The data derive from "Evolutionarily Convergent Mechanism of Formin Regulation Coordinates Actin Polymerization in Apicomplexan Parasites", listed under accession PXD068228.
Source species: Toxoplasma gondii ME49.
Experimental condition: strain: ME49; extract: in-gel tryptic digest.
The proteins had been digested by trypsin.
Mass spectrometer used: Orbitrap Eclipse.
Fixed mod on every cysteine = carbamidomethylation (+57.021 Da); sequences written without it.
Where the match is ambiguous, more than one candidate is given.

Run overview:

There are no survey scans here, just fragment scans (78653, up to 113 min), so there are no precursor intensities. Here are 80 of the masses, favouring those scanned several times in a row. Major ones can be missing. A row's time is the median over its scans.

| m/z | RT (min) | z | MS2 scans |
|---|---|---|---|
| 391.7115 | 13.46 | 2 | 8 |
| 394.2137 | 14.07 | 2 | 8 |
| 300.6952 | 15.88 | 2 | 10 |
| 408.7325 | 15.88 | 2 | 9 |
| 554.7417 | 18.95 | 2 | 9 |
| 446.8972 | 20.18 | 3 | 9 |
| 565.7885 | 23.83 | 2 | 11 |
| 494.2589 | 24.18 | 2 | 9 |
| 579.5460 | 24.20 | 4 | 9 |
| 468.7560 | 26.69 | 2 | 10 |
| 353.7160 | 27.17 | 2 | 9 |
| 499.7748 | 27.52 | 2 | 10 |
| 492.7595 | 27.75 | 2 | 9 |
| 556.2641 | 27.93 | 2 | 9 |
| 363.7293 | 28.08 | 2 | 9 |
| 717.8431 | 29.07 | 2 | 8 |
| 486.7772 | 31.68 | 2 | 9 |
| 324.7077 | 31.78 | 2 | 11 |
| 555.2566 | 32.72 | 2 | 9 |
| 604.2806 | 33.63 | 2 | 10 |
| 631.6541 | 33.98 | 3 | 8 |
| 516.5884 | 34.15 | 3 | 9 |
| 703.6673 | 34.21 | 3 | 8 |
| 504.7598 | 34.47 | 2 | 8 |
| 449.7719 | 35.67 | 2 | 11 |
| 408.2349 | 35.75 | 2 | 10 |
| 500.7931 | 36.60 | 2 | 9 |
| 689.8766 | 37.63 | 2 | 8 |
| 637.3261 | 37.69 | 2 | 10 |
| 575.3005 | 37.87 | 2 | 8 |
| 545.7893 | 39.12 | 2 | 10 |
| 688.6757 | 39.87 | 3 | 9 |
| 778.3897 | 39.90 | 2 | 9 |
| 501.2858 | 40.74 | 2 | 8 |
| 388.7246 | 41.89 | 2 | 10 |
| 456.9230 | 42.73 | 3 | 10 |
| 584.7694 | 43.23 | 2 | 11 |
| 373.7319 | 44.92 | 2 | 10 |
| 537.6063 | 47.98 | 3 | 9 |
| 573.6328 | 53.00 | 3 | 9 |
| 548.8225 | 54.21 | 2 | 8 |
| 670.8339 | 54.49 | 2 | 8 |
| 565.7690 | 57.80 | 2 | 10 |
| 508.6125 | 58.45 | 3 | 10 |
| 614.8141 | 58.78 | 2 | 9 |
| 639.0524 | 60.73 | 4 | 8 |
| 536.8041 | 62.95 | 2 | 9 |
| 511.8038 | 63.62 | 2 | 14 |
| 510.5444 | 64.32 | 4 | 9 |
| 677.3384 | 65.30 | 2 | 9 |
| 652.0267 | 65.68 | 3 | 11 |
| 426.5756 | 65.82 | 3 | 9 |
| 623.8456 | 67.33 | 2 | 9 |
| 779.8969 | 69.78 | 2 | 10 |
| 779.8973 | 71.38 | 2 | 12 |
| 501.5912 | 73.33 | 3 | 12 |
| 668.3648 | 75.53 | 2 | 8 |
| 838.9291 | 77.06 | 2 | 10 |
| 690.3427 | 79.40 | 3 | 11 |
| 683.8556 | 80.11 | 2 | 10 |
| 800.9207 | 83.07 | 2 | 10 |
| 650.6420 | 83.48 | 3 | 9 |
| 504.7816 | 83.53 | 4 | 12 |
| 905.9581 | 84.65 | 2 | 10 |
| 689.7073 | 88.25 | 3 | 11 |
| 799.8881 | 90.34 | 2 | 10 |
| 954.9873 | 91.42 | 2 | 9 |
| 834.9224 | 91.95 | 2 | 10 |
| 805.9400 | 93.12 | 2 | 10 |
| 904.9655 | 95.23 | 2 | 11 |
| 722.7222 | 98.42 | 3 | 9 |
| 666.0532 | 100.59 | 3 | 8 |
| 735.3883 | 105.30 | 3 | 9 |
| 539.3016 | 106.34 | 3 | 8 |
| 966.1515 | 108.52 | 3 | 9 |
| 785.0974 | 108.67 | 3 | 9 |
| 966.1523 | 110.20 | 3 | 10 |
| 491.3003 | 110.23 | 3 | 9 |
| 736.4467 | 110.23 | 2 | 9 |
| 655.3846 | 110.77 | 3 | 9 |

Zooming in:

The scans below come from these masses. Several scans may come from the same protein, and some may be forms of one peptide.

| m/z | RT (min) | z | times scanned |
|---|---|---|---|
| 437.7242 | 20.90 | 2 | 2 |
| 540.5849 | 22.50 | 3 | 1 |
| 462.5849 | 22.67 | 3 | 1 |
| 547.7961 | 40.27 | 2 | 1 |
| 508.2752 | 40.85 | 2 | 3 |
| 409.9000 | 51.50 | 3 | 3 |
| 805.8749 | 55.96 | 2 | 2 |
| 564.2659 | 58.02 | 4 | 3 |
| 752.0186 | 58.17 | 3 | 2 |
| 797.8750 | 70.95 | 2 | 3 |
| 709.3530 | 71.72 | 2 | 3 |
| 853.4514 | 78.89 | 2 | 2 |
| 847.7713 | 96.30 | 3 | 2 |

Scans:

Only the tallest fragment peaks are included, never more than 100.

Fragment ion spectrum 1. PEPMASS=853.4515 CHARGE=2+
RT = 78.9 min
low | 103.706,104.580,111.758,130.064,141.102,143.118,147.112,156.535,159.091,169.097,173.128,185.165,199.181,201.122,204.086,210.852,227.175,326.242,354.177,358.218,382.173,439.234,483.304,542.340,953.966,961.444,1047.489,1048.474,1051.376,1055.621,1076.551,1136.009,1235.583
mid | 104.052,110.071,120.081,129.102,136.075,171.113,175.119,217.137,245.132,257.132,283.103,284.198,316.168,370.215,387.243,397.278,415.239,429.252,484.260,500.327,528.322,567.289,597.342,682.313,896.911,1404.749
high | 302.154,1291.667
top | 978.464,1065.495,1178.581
ID: VAMILLSPAQDQYTR 99%
From: Transmembrane protein (TGME49_304500, A0A125YXJ4)
Ions assigned:
* 104.05 = Imm-M
* 136.08 = Imm-Y
* 141.10 = int PA-CO
* 143.12 = a2
* 169.10 = int PA
* 171.11 = b2
* 173.13 = int LS-CO
* 175.12 = y1
* 199.18 = int IL-CO
* 201.12 = int LS
* 217.14 = int MI-CO
* 227.18 = int IL
* 245.13 = int MI
* 302.15 = b3
* 316.17 = int AMI
* 358.22 = int MIL
* 387.24 = a4
* 415.24 = b4
* 429.25 = int AMIL
* 439.23 = y3
* 500.33 = a5
* 528.32 = b5
* 567.29 = y4
* 682.31 = y5
* 961.44 = y8-NH3
* 978.46 = y8
* 1047.49 = y9-H2O
* 1048.47 = y9-NH3
* 1065.50 = y9
* 1178.58 = y10
* 1291.67 = y11
* 1404.75 = y12

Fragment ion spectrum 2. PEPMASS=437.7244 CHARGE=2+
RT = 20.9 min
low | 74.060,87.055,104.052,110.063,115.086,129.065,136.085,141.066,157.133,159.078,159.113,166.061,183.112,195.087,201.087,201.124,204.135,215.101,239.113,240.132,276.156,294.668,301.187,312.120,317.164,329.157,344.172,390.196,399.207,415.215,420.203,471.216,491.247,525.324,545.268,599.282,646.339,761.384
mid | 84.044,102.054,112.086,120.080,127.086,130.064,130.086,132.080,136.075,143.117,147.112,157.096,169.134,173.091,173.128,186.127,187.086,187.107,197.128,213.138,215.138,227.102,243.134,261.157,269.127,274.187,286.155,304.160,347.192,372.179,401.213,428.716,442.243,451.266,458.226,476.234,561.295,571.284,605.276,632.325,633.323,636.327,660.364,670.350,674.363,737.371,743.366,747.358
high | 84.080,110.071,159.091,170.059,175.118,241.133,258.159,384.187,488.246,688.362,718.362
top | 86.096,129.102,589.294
ID: WVTSPER 99%
From: DnaJ domain-containing protein (TGME49_226068, A0A125YK57)
Ions assigned:
* 74.06 = Imm-T
* 84.04 = Imm-E-H2O
* 102.05 = Imm-E
* 112.09 = Imm-R-NH3
* 159.09 = Imm-W
* 175.12 = y1
* 258.16 = a2
* 286.16 = b2
* 304.16 = y2
* 384.19 = y3-NH3
* 401.21 = y3
* 428.72 = precursor-H2O 2+
* 471.22 = y4-NH3
* 488.25 = y4
* 571.28 = b5
* 589.29 = y5
* 670.35 = y6-H2O
* 688.36 = y6

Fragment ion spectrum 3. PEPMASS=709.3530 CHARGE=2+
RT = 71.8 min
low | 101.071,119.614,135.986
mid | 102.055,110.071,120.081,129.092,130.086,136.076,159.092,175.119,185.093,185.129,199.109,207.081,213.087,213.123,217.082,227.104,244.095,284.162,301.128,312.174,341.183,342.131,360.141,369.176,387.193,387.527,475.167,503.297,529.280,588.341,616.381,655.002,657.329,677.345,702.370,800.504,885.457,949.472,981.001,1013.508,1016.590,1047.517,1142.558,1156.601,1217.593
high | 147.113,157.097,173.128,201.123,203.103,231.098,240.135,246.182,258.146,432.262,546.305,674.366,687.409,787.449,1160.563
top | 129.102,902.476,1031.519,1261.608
ID: GVTEEDLQNWVK 99%
From: Transmembrane protein (TGME49_304500, A0A125YXJ4)
Ions assigned:
* 101.07 = Imm-Q
* 102.06 = Imm-E
* 129.10 = a2
* 130.09 = y1-NH3
* 147.11 = y1
* 157.10 = b2
* 159.09 = Imm-W
* 173.13 = int VT-CO
* 201.12 = int VT
* 203.10 = int TE-CO
* 213.09 = int TE-H2O
* 231.10 = int TE
* 240.14 = b3-H2O
* 246.18 = y2
* 258.15 = b3
* 301.13 = int NW
* 342.13 = int TEE-H2O
* 360.14 = int TEE
* 369.18 = b4-H2O
* 432.26 = y3
* 475.17 = int TEED
* 529.28 = y4-NH3
* 546.31 = y4
* 674.37 = y5
* 787.45 = y6
* 885.46 = y7-NH3
* 902.48 = y7
* 1013.51 = y8-H2O
* 1031.52 = y8
* 1142.56 = y9-H2O
* 1160.56 = y9
* 1261.61 = y10

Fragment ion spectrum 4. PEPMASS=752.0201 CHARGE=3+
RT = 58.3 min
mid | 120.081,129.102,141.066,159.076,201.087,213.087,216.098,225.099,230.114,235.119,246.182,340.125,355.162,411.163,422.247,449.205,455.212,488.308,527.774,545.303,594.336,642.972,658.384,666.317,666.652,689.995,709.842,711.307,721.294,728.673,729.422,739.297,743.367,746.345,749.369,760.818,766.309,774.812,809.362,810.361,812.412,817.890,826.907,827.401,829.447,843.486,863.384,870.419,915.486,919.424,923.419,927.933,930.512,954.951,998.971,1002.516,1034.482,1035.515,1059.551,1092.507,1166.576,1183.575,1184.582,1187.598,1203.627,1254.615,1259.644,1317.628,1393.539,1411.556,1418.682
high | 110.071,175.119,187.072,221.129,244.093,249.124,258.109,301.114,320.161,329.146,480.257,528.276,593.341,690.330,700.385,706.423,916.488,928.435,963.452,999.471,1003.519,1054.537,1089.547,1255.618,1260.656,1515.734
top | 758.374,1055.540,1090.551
ID: ADAAADSHPTEEESHLISAFR 99%
From: DnaJ domain-containing protein (TGME49_226068, A0A125YK57)
Ions assigned:
* 110.07 = Imm-H
* 120.08 = Imm-F
* 159.08 = a2
* 175.12 = y1
* 187.07 = b2
* 230.11 = a3
* 258.11 = b3
* 329.15 = b4
* 340.13 = int DSH
* 411.16 = int ADSH
* 422.25 = y7 2+
* 480.26 = y4
* 593.34 = y5
* 666.32 = y18 3+
* 666.65 = y18 3+ isotope
* 690.00 = y19 3+
* 690.33 = y19 3+ isotope
* 706.42 = y6
* 709.84 = y12 2+
* 711.31 = a8
* 721.29 = b8-H2O
* 739.30 = b8
* 746.35 = precursor-NH3 3+
* 749.37 = y13-H2O 2+
* 758.37 = y13 2+
* 774.81 = b15 2+
* 817.89 = y14-H2O 2+
* 826.91 = y14 2+
* 843.49 = y7
* 870.42 = y15 2+
* 919.42 = y16-NH3 2+
* 927.93 = y16 2+
* 928.44 = y16 2+ isotope
* 930.51 = y8
* 954.95 = y17-NH3 2+
* 963.45 = y17 2+
* 998.97 = y18 2+
* 999.47 = y18 2+ isotope
* 1034.48 = y19 2+
* 1059.55 = y9
* 1317.63 = y11
* 1393.54 = b14-H2O
* 1411.56 = b14
* 1418.68 = y12
* 1515.73 = y13
Likely co-fragmented peptide: TFAEPEQPDIEVK [z=2] - y2 246.18, b2 249.12, b3 320.16, b4 449.21, y4 488.31, y6 700.39, y9 1054.54, y10 1183.58, y11 1254.62

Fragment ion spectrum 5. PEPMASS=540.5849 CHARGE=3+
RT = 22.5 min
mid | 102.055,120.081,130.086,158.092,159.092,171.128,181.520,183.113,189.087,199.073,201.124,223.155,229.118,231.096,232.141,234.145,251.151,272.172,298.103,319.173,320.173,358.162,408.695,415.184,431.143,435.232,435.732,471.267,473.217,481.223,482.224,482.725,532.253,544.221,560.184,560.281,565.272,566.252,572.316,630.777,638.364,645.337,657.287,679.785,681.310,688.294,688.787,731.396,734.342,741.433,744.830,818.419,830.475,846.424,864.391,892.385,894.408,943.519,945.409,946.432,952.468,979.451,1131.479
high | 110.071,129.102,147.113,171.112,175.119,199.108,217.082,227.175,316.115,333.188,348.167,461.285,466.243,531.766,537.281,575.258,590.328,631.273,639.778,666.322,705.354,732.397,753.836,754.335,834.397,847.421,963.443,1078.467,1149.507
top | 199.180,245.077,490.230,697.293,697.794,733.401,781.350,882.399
ID: LLDEADEEDEKTGR 99%
From: DnaJ domain-containing protein (TGME49_226068, A0A125YK57)
Ions assigned:
* 102.06 = Imm-E
* 158.09 = y1-NH3
* 175.12 = y1
* 199.18 = a2
* 227.18 = b2
* 232.14 = y2
* 298.10 = int DEA-H2O
* 316.12 = int DEA
* 333.19 = y3
* 358.16 = int LDE
* 408.70 = y7-H2O 2+
* 431.14 = int DEAD
* 461.29 = y4
* 473.22 = y8-H2O 2+
* 482.22 = y8 2+
* 482.73 = y8 2+ isotope
* 566.25 = y10-H2O 2+
* 572.32 = y5-H2O
* 575.26 = y10 2+
* 590.33 = y5
* 630.78 = y11-H2O 2+
* 631.27 = y11-H2O 2+ isotope
* 639.78 = y11 2+
* 697.29 = y12 2+
* 697.79 = y12 2+ isotope
* 705.35 = y6
* 744.83 = y13-H2O 2+
* 753.84 = y13 2+
* 754.34 = y13 2+ isotope
* 834.40 = y7
* 963.44 = y8
* 1078.47 = y9
* 1149.51 = y10

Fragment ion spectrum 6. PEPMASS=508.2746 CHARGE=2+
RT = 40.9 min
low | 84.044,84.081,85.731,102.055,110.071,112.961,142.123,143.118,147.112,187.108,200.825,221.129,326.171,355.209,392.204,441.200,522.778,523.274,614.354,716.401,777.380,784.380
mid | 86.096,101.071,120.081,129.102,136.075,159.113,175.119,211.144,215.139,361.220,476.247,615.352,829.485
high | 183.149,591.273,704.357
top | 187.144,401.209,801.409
ID: TIPLDDSVR 99%
From: Transmembrane protein (TGME49_304500, A0A125YXJ4)
Ions assigned:
* 86.10 = Imm-L/I
* 159.11 = int SV-CO
* 175.12 = y1
* 183.15 = int IP-CO
* 187.11 = int SV
* 187.14 = a2
* 211.14 = int IP
* 215.14 = b2
* 326.17 = int PLD
* 361.22 = y3
* 392.20 = y7-H2O 2+
* 401.21 = y7 2+
* 441.20 = int PLDD
* 476.25 = y4
* 591.27 = y5
* 704.36 = y6
* 784.38 = y7-NH3
* 801.41 = y7

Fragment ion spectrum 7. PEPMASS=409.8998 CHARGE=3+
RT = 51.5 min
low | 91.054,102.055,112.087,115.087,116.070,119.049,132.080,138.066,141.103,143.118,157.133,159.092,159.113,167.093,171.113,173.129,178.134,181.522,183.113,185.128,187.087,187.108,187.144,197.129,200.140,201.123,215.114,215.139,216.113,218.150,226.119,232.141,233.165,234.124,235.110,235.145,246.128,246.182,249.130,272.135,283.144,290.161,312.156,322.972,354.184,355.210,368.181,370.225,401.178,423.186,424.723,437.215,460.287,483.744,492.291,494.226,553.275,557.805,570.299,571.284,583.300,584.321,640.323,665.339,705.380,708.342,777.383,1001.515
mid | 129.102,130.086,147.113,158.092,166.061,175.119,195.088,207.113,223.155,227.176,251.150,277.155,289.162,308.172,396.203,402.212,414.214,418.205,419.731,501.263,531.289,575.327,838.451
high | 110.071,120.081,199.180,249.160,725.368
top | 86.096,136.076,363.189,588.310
ID: ILYLHGLEGGR 99%
From: Transmembrane protein (TGME49_304500, A0A125YXJ4)
Ions assigned:
* 86.10 = Imm-L/I
* 102.06 = Imm-E
* 110.07 = Imm-H
* 112.09 = Imm-R-NH3
* 136.08 = Imm-Y
* 143.12 = int GL-CO
* 158.09 = y1-NH3
* 167.09 = int HG-CO
* 171.11 = int GL
* 175.12 = y1
* 195.09 = int HG
* 199.18 = a2
* 215.11 = y2-NH3
* 223.16 = int LH-CO
* 227.18 = b2
* 232.14 = y2
* 249.16 = int LY-CO
* 251.15 = int LH
* 272.14 = y3-NH3
* 277.16 = int LY
* 289.16 = y3
* 308.17 = int LHG
* 354.18 = y7-H2O 2+
* 363.19 = y7 2+
* 401.18 = y4-NH3
* 414.21 = int YLH
* 418.21 = y4
* 419.73 = y8 2+
* 437.22 = int HGLE
* 501.26 = y9 2+
* 531.29 = y5
* 557.81 = y10 2+
* 570.30 = y6-H2O
* 571.28 = y6-NH3
* 588.31 = y6
* 708.34 = y7-NH3
* 725.37 = y7
* 838.45 = y8
* 1001.52 = y9

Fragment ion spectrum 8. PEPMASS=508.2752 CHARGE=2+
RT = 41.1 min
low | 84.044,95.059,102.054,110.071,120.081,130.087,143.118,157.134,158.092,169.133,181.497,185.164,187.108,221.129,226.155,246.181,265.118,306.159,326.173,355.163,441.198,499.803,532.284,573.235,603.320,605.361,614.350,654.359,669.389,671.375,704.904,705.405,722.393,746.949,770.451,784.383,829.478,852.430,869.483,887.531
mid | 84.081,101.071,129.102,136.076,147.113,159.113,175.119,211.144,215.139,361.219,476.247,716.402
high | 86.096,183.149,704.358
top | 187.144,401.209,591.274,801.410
Same precursor as scan 6 and at about the same time. Shared peaks include scan 6's b2, y1, y3, y4, y5, y6, y7 and y7 2+.
ID: TIPLDDSVR 99%
From: Transmembrane protein (TGME49_304500, A0A125YXJ4)
Ions assigned:
* 86.10 = Imm-L/I
* 158.09 = y1-NH3
* 159.11 = int SV-CO
* 175.12 = y1
* 183.15 = int IP-CO
* 187.11 = int SV
* 187.14 = a2
* 211.14 = int IP
* 215.14 = b2
* 326.17 = int PLD
* 361.22 = y3
* 401.21 = y7 2+
* 441.20 = int PLDD
* 476.25 = y4
* 591.27 = y5
* 704.36 = y6
* 784.38 = y7-NH3
* 801.41 = y7

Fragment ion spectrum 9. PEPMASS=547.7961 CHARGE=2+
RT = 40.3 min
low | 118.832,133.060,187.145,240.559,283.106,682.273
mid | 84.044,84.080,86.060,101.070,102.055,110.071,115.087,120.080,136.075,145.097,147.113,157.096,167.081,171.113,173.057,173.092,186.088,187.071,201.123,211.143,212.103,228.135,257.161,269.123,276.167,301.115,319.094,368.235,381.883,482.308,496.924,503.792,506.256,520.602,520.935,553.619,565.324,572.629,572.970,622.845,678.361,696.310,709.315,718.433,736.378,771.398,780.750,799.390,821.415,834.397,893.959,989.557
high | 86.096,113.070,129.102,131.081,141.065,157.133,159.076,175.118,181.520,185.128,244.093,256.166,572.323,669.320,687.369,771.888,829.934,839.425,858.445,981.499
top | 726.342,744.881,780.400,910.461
ID: LAALGYTETR 99%
From: DnaJ domain-containing protein (TGME49_226068, A0A125YK57)
Ions assigned:
* 84.04 = Imm-E-H2O
* 86.10 = Imm-L/I
* 102.06 = Imm-E
* 136.08 = Imm-Y
* 157.13 = a2
* 175.12 = y1
* 185.13 = b2
* 256.17 = b3
* 276.17 = y2
* 506.26 = y4
* 669.32 = y5
* 709.32 = y6-NH3
* 726.34 = y6
* 821.42 = y7-H2O
* 839.43 = y7
* 910.46 = y8
* 981.50 = y9

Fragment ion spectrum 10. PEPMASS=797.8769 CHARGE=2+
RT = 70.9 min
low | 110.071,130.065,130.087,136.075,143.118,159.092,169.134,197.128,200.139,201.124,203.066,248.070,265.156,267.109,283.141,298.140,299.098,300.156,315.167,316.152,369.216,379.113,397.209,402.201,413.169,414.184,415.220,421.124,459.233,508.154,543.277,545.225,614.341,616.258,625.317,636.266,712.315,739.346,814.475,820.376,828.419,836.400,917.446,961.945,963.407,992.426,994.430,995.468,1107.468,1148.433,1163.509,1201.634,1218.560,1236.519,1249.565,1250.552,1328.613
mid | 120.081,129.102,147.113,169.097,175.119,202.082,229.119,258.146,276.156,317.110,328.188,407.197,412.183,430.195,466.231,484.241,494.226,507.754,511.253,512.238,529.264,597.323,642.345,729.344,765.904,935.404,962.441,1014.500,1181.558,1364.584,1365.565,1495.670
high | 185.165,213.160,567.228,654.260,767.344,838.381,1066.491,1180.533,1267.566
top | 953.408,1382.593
ID: VLDSNIDALSCMEK 99%
From: DnaJ domain-containing protein (TGME49_226068, A0A125YK57)
Ions assigned:
* 129.10 = y1-H2O
* 130.09 = y1-NH3
* 147.11 = y1
* 185.17 = a2
* 201.12 = int LS
* 202.08 = int SN
* 203.07 = int DS
* 213.16 = b2
* 229.12 = int LD
* 248.07 = int SC
* 258.15 = y2-H2O
* 276.16 = y2
* 298.14 = int LDS-H2O
* 299.10 = int DSN-H2O
* 300.16 = int IDA
* 315.17 = int SNI
* 316.15 = int LDS
* 317.11 = int DSN
* 328.19 = b3
* 379.11 = int SCM
* 397.21 = b4-H2O
* 407.20 = y3
* 415.22 = b4
* 421.12 = int CME
* 430.20 = int LDSN
* 508.15 = int SCME
* 511.25 = b5-H2O
* 512.24 = b5-NH3
* 529.26 = b5
* 567.23 = y4
* 625.32 = b6-NH3
* 642.35 = b6
* 654.26 = y5
* 767.34 = y6
* 820.38 = y7-H2O
* 828.42 = b8
* 838.38 = y7
* 935.40 = y8-H2O
* 953.41 = y8
* 1066.49 = y9
* 1163.51 = y10-NH3
* 1180.53 = y10
* 1249.57 = y11-H2O
* 1250.55 = y11-NH3
* 1267.57 = y11
* 1364.58 = y12-H2O
* 1365.57 = y12-NH3
* 1382.59 = y12
* 1495.67 = y13

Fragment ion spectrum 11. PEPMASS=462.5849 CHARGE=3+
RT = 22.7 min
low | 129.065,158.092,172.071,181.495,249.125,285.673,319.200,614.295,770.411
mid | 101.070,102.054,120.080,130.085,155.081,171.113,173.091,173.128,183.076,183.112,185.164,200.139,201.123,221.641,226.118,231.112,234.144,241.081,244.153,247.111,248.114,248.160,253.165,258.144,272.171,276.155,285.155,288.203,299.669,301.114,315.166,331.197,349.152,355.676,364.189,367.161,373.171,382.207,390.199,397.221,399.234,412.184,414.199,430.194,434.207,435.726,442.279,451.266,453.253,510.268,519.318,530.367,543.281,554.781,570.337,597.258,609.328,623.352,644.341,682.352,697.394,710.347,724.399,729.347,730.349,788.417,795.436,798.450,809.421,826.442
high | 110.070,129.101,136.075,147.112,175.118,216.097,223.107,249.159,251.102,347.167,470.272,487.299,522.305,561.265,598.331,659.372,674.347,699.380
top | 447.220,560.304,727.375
ID: IREAQEVLGNEK 99%
From: DnaJ domain-containing protein (TGME49_226068, A0A125YK57)
Ions assigned:
* 101.07 = Imm-Q
* 102.05 = Imm-E
* 129.10 = y1-H2O
* 130.09 = y1-NH3
* 147.11 = y1
* 253.17 = b2-NH3
* 258.14 = y2-H2O
* 276.16 = y2
* 285.16 = int LGN
* 299.67 = b5 2+
* 301.11 = int GNE
* 355.68 = b6-NH3 2+
* 364.19 = b6 2+
* 373.17 = y3-NH3
* 382.21 = b3-NH3
* 390.20 = y3
* 399.23 = b3
* 414.20 = int LGNE
* 430.19 = y4-NH3
* 442.28 = a4
* 447.22 = y4
* 470.27 = b4
* 543.28 = y5-NH3
* 560.30 = y5
* 570.34 = a5
* 598.33 = b5
* 659.37 = y6
* 699.38 = a6
* 710.35 = b6-NH3
* 727.38 = b6
* 770.41 = y7-H2O
* 788.42 = y7
* 798.45 = a7
* 809.42 = b7-NH3
* 826.44 = b7
Likely co-fragmented peptide: EATTAYLR [z=2] - y1 175.12, y2 288.20, y3 451.27, y4 522.31, y5 623.35, y6 724.40, y7 795.44

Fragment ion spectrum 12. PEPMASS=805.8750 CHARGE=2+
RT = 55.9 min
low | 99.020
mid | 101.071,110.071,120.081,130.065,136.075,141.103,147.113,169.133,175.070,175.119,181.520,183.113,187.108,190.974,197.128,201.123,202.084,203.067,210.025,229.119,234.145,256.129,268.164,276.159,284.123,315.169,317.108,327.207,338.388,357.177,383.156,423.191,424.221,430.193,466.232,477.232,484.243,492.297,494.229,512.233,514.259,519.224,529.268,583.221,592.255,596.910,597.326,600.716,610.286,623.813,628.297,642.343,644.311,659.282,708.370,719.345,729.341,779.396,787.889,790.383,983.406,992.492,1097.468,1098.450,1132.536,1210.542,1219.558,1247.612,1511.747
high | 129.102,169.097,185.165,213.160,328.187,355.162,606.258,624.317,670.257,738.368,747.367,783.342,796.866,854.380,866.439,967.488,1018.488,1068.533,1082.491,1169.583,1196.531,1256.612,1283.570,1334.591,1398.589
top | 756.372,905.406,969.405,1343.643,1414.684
Compared with scan 10, the neutral mass is about 16.00 Da heavier. Shared peaks include that scan's b2, b3, b5, b6, y1 and y2. Moved by the same mass: that scan's y3 to 423.19, y4 to 583.22, y5 to 670.26, y6 to 783.34, y7 to 854.38.
ID: VLDSNIDALSCM[Oxidation]EK 99%
From: DnaJ domain-containing protein (TGME49_226068, A0A125YK57)
Ions assigned:
* 129.10 = y1-H2O
* 147.11 = y1
* 185.17 = a2
* 213.16 = b2
* 276.16 = y2
* 315.17 = int SNI
* 317.11 = int DSN
* 328.19 = b3
* 423.19 = y3
* 430.19 = int LDSN
* 512.23 = b5-NH3
* 519.22 = y4-CH4SO
* 529.27 = b5
* 583.22 = y4
* 606.26 = y5-CH4SO
* 642.34 = b6
* 670.26 = y5
* 719.35 = y6-CH4SO
* 783.34 = y6
* 790.38 = y7-CH4SO
* 796.87 = precursor-H2O 2+
* 854.38 = y7
* 905.41 = y8-CH4SO
* 969.41 = y8
* 1018.49 = y9-CH4SO
* 1082.49 = y9
* 1132.54 = y10-CH4SO
* 1196.53 = y10
* 1219.56 = y11-CH4SO
* 1283.57 = y11
* 1334.59 = y12-CH4SO
* 1398.59 = y12

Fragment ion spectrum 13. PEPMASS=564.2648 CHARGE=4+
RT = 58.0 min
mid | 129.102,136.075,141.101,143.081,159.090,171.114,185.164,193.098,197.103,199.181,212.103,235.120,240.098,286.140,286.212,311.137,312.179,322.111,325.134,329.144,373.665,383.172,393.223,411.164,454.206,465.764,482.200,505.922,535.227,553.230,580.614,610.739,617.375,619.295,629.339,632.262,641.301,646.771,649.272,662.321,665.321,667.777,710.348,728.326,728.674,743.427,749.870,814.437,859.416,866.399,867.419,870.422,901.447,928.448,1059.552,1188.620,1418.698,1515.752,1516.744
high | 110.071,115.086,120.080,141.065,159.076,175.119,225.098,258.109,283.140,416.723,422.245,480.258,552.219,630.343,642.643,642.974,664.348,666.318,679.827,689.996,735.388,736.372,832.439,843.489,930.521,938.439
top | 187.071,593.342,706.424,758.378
Same neutral mass as scan 4, in a different charge state and at about the same time. The peaks in common include that scan's y8, y9, y12, y13, y13 2+, y15 2+, y18 3+ and y19 3+.
ID: ADAAADSHPTEEESHLISAFR 99%
From: DnaJ domain-containing protein (TGME49_226068, A0A125YK57)
Ions assigned:
* 110.07 = Imm-H
* 115.09 = int AA-CO
* 120.08 = Imm-F
* 143.08 = int AA
* 159.08 = a2
* 175.12 = y1
* 187.07 = b2
* 197.10 = int SH-CO
* 225.10 = int SH
* 235.12 = int HP
* 240.10 = b3-H2O
* 258.11 = b3
* 311.14 = b4-H2O
* 329.14 = b4
* 393.22 = y3
* 411.16 = int ADSH
* 422.25 = y7 2+
* 465.76 = y8 2+
* 480.26 = y4
* 505.92 = y13 3+
* 580.61 = y15 3+
* 593.34 = y5
* 642.64 = y17 3+
* 642.97 = y17 3+ isotope
* 666.32 = y18 3+
* 690.00 = y19 3+
* 706.42 = y6
* 728.33 = y20 3+
* 749.87 = y13-NH3 2+
* 758.38 = y13 2+
* 843.49 = y7
* 870.42 = y15 2+
* 930.52 = y8
* 1059.55 = y9
* 1188.62 = y10
* 1418.70 = y12
* 1515.75 = y13
* 1516.74 = y13 isotope
Likely co-fragmented peptide: DHQGNPPLPAGLTMSR [z=3] - b5 552.22, b6 649.27, y6 664.35, y7 735.39, y8 832.44

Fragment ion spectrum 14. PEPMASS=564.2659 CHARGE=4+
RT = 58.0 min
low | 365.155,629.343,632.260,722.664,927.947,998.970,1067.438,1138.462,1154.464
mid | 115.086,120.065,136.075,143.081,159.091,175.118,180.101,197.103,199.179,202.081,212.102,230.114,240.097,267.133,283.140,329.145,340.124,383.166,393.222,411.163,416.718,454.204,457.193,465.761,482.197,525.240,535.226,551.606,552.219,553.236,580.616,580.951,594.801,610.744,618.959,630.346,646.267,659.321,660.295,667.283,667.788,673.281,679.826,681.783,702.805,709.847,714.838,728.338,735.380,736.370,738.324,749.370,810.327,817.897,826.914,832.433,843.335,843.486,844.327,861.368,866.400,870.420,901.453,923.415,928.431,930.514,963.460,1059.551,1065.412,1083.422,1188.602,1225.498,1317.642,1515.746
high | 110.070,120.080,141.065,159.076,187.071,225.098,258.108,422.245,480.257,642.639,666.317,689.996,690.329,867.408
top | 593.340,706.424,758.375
The same neutral mass as scan 4, at another charge and at about the same time. Recurring here: scan 4's y12 2+, y13, y13 2+, y15 2+, y17 2+, y18 2+, y18 3+ and y19 3+.
ID: ADAAADSHPTEEESHLISAFR 99%
From: DnaJ domain-containing protein (TGME49_226068, A0A125YK57)
Ions assigned:
* 110.07 = Imm-H
* 115.09 = int AA-CO
* 120.08 = Imm-F
* 143.08 = int AA
* 159.08 = a2
* 175.12 = y1
* 187.07 = b2
* 197.10 = int SH-CO
* 225.10 = int SH
* 230.11 = a3
* 240.10 = b3-H2O
* 258.11 = b3
* 329.15 = b4
* 340.12 = int DSH
* 393.22 = y3
* 411.16 = int ADSH
* 422.25 = y7 2+
* 457.19 = int PTEE
* 465.76 = y8 2+
* 480.26 = y4
* 551.61 = y14 3+
* 580.62 = y15 3+
* 580.95 = y15 3+ isotope
* 593.34 = y5
* 594.80 = y10 2+
* 618.96 = y16 3+
* 642.64 = y17 3+
* 659.32 = y11 2+
* 666.32 = y18 3+
* 690.00 = y19 3+
* 690.33 = y19 3+ isotope
* 706.42 = y6
* 709.85 = y12 2+
* 728.34 = y20 3+
* 749.37 = y13-H2O 2+
* 758.38 = y13 2+
* 817.90 = y14-H2O 2+
* 843.49 = y7
* 870.42 = y15 2+
* 930.51 = y8
* 963.46 = y17 2+
* 998.97 = y18 2+
* 1059.55 = y9
* 1188.60 = y10
* 1317.64 = y11
* 1515.75 = y13

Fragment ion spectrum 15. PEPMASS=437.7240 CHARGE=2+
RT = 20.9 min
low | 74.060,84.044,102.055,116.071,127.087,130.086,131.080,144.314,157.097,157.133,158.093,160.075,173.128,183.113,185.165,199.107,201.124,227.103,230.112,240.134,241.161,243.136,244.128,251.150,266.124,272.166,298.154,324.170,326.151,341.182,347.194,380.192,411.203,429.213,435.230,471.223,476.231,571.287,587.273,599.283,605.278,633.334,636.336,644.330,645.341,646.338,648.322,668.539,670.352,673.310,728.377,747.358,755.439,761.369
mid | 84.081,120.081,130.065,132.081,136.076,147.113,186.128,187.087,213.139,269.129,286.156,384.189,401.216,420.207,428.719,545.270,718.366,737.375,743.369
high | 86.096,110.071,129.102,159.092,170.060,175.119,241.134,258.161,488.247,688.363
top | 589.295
The same precursor as scan 2 and at about the same time. The peaks in common include scan 2's b2, b5, y1, y3, y4, y5 and y6.
ID: WVTSPER 99%
From: DnaJ domain-containing protein (TGME49_226068, A0A125YK57)
Ions assigned:
* 74.06 = Imm-T
* 84.04 = Imm-E-H2O
* 102.06 = Imm-E
* 158.09 = y1-NH3
* 159.09 = Imm-W
* 173.13 = int VT-CO
* 175.12 = y1
* 183.11 = int VT-H2O
* 199.11 = int PE-CO
* 201.12 = int VT
* 227.10 = int PE
* 258.16 = a2
* 286.16 = b2
* 384.19 = y3-NH3
* 401.22 = y3
* 428.72 = precursor-H2O 2+
* 429.21 = precursor-NH3 2+
* 471.22 = y4-NH3
* 488.25 = y4
* 571.29 = b5
* 589.30 = y5
* 670.35 = y6-H2O
* 688.36 = y6

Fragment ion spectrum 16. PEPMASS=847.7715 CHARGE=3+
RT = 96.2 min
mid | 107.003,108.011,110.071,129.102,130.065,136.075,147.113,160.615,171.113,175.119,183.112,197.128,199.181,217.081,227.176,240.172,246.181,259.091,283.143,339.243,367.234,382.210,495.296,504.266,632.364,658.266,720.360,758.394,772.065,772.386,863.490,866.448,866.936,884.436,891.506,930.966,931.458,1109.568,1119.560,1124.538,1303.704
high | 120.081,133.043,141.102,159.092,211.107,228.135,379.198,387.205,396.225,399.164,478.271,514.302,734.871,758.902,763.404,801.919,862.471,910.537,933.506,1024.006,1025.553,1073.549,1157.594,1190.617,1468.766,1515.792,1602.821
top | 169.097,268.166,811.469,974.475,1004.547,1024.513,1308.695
ID: LNPAVVSEESPDLWAAVMKEEVK 99%
From: DnaJ domain-containing protein (TGME49_226068, A0A125YK57)
Ions assigned:
* 129.10 = y1-H2O
* 141.10 = int PA-CO
* 147.11 = y1
* 159.09 = Imm-W
* 169.10 = int PA
* 171.11 = int AV
* 211.11 = b2-NH3
* 217.08 = int SE
* 228.14 = b2
* 246.18 = y2
* 259.09 = int EE
* 268.17 = int PAV
* 283.14 = int NPA
* 367.23 = int PAVV
* 379.20 = b4-NH3
* 382.21 = y6 2+
* 396.23 = b4
* 478.27 = b5-NH3
* 495.30 = b5
* 504.27 = y4
* 632.36 = y5
* 758.39 = y13 2+
* 758.90 = y13 2+ isotope
* 763.40 = y6
* 772.07 = y21 3+
* 801.92 = y14 2+
* 862.47 = y7
* 866.45 = y15 2+
* 930.97 = y16 2+
* 933.51 = y8
* 974.48 = y17 2+
* 1004.55 = y9
* 1024.01 = y18 2+
* 1024.51 = y18 2+ isotope
* 1073.55 = y19 2+
* 1157.59 = y21 2+
* 1190.62 = y10
* 1303.70 = y11
* 1515.79 = y13
* 1602.82 = y14

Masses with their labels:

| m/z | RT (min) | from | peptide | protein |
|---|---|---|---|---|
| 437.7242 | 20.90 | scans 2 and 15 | WVTSPER | DnaJ domain-containing protein (A0A125YK57) |
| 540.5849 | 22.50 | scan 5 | LLDEADEEDEKTGR | DnaJ domain-containing protein (A0A125YK57) |
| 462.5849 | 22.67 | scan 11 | IREAQEVLGNEK | DnaJ domain-containing protein (A0A125YK57) |
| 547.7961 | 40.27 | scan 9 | LAALGYTETR | DnaJ domain-containing protein (A0A125YK57) |
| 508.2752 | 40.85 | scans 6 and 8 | TIPLDDSVR | Transmembrane protein (A0A125YXJ4) |
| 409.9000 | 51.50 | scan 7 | ILYLHGLEGGR | Transmembrane protein (A0A125YXJ4) |
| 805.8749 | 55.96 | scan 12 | VLDSNIDALSCM[Oxidation]EK | DnaJ domain-containing protein (A0A125YK57) |
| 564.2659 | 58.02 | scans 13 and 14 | ADAAADSHPTEEESHLISAFR | DnaJ domain-containing protein (A0A125YK57) |
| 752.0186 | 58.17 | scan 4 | ADAAADSHPTEEESHLISAFR | DnaJ domain-containing protein (A0A125YK57) |
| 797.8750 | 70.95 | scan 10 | VLDSNIDALSCMEK | DnaJ domain-containing protein (A0A125YK57) |
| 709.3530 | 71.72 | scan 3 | GVTEEDLQNWVK | Transmembrane protein (A0A125YXJ4) |
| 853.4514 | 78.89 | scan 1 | VAMILLSPAQDQYTR | Transmembrane protein (A0A125YXJ4) |
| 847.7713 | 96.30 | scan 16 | LNPAVVSEESPDLWAAVMKEEVK | DnaJ domain-containing protein (A0A125YK57) |

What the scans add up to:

- Scans 1, 3, 6, 7 and 8: 4 peptides of Transmembrane protein (TGME49_304500, A0A125YXJ4). These scans cover residues 5-15, 137-151, 177-185 and 208-219 of its 262 residues.
- Scans 2, 4, 5, 9, 10, 11, 12, 13, 14, 15 and 16: 7 peptides of DnaJ domain-containing protein (TGME49_226068, A0A125YK57). These scans cover residues 17-23, 99-110, 241-254, 278-298, 337-346, 354-376 and 408-421 of its 443 residues.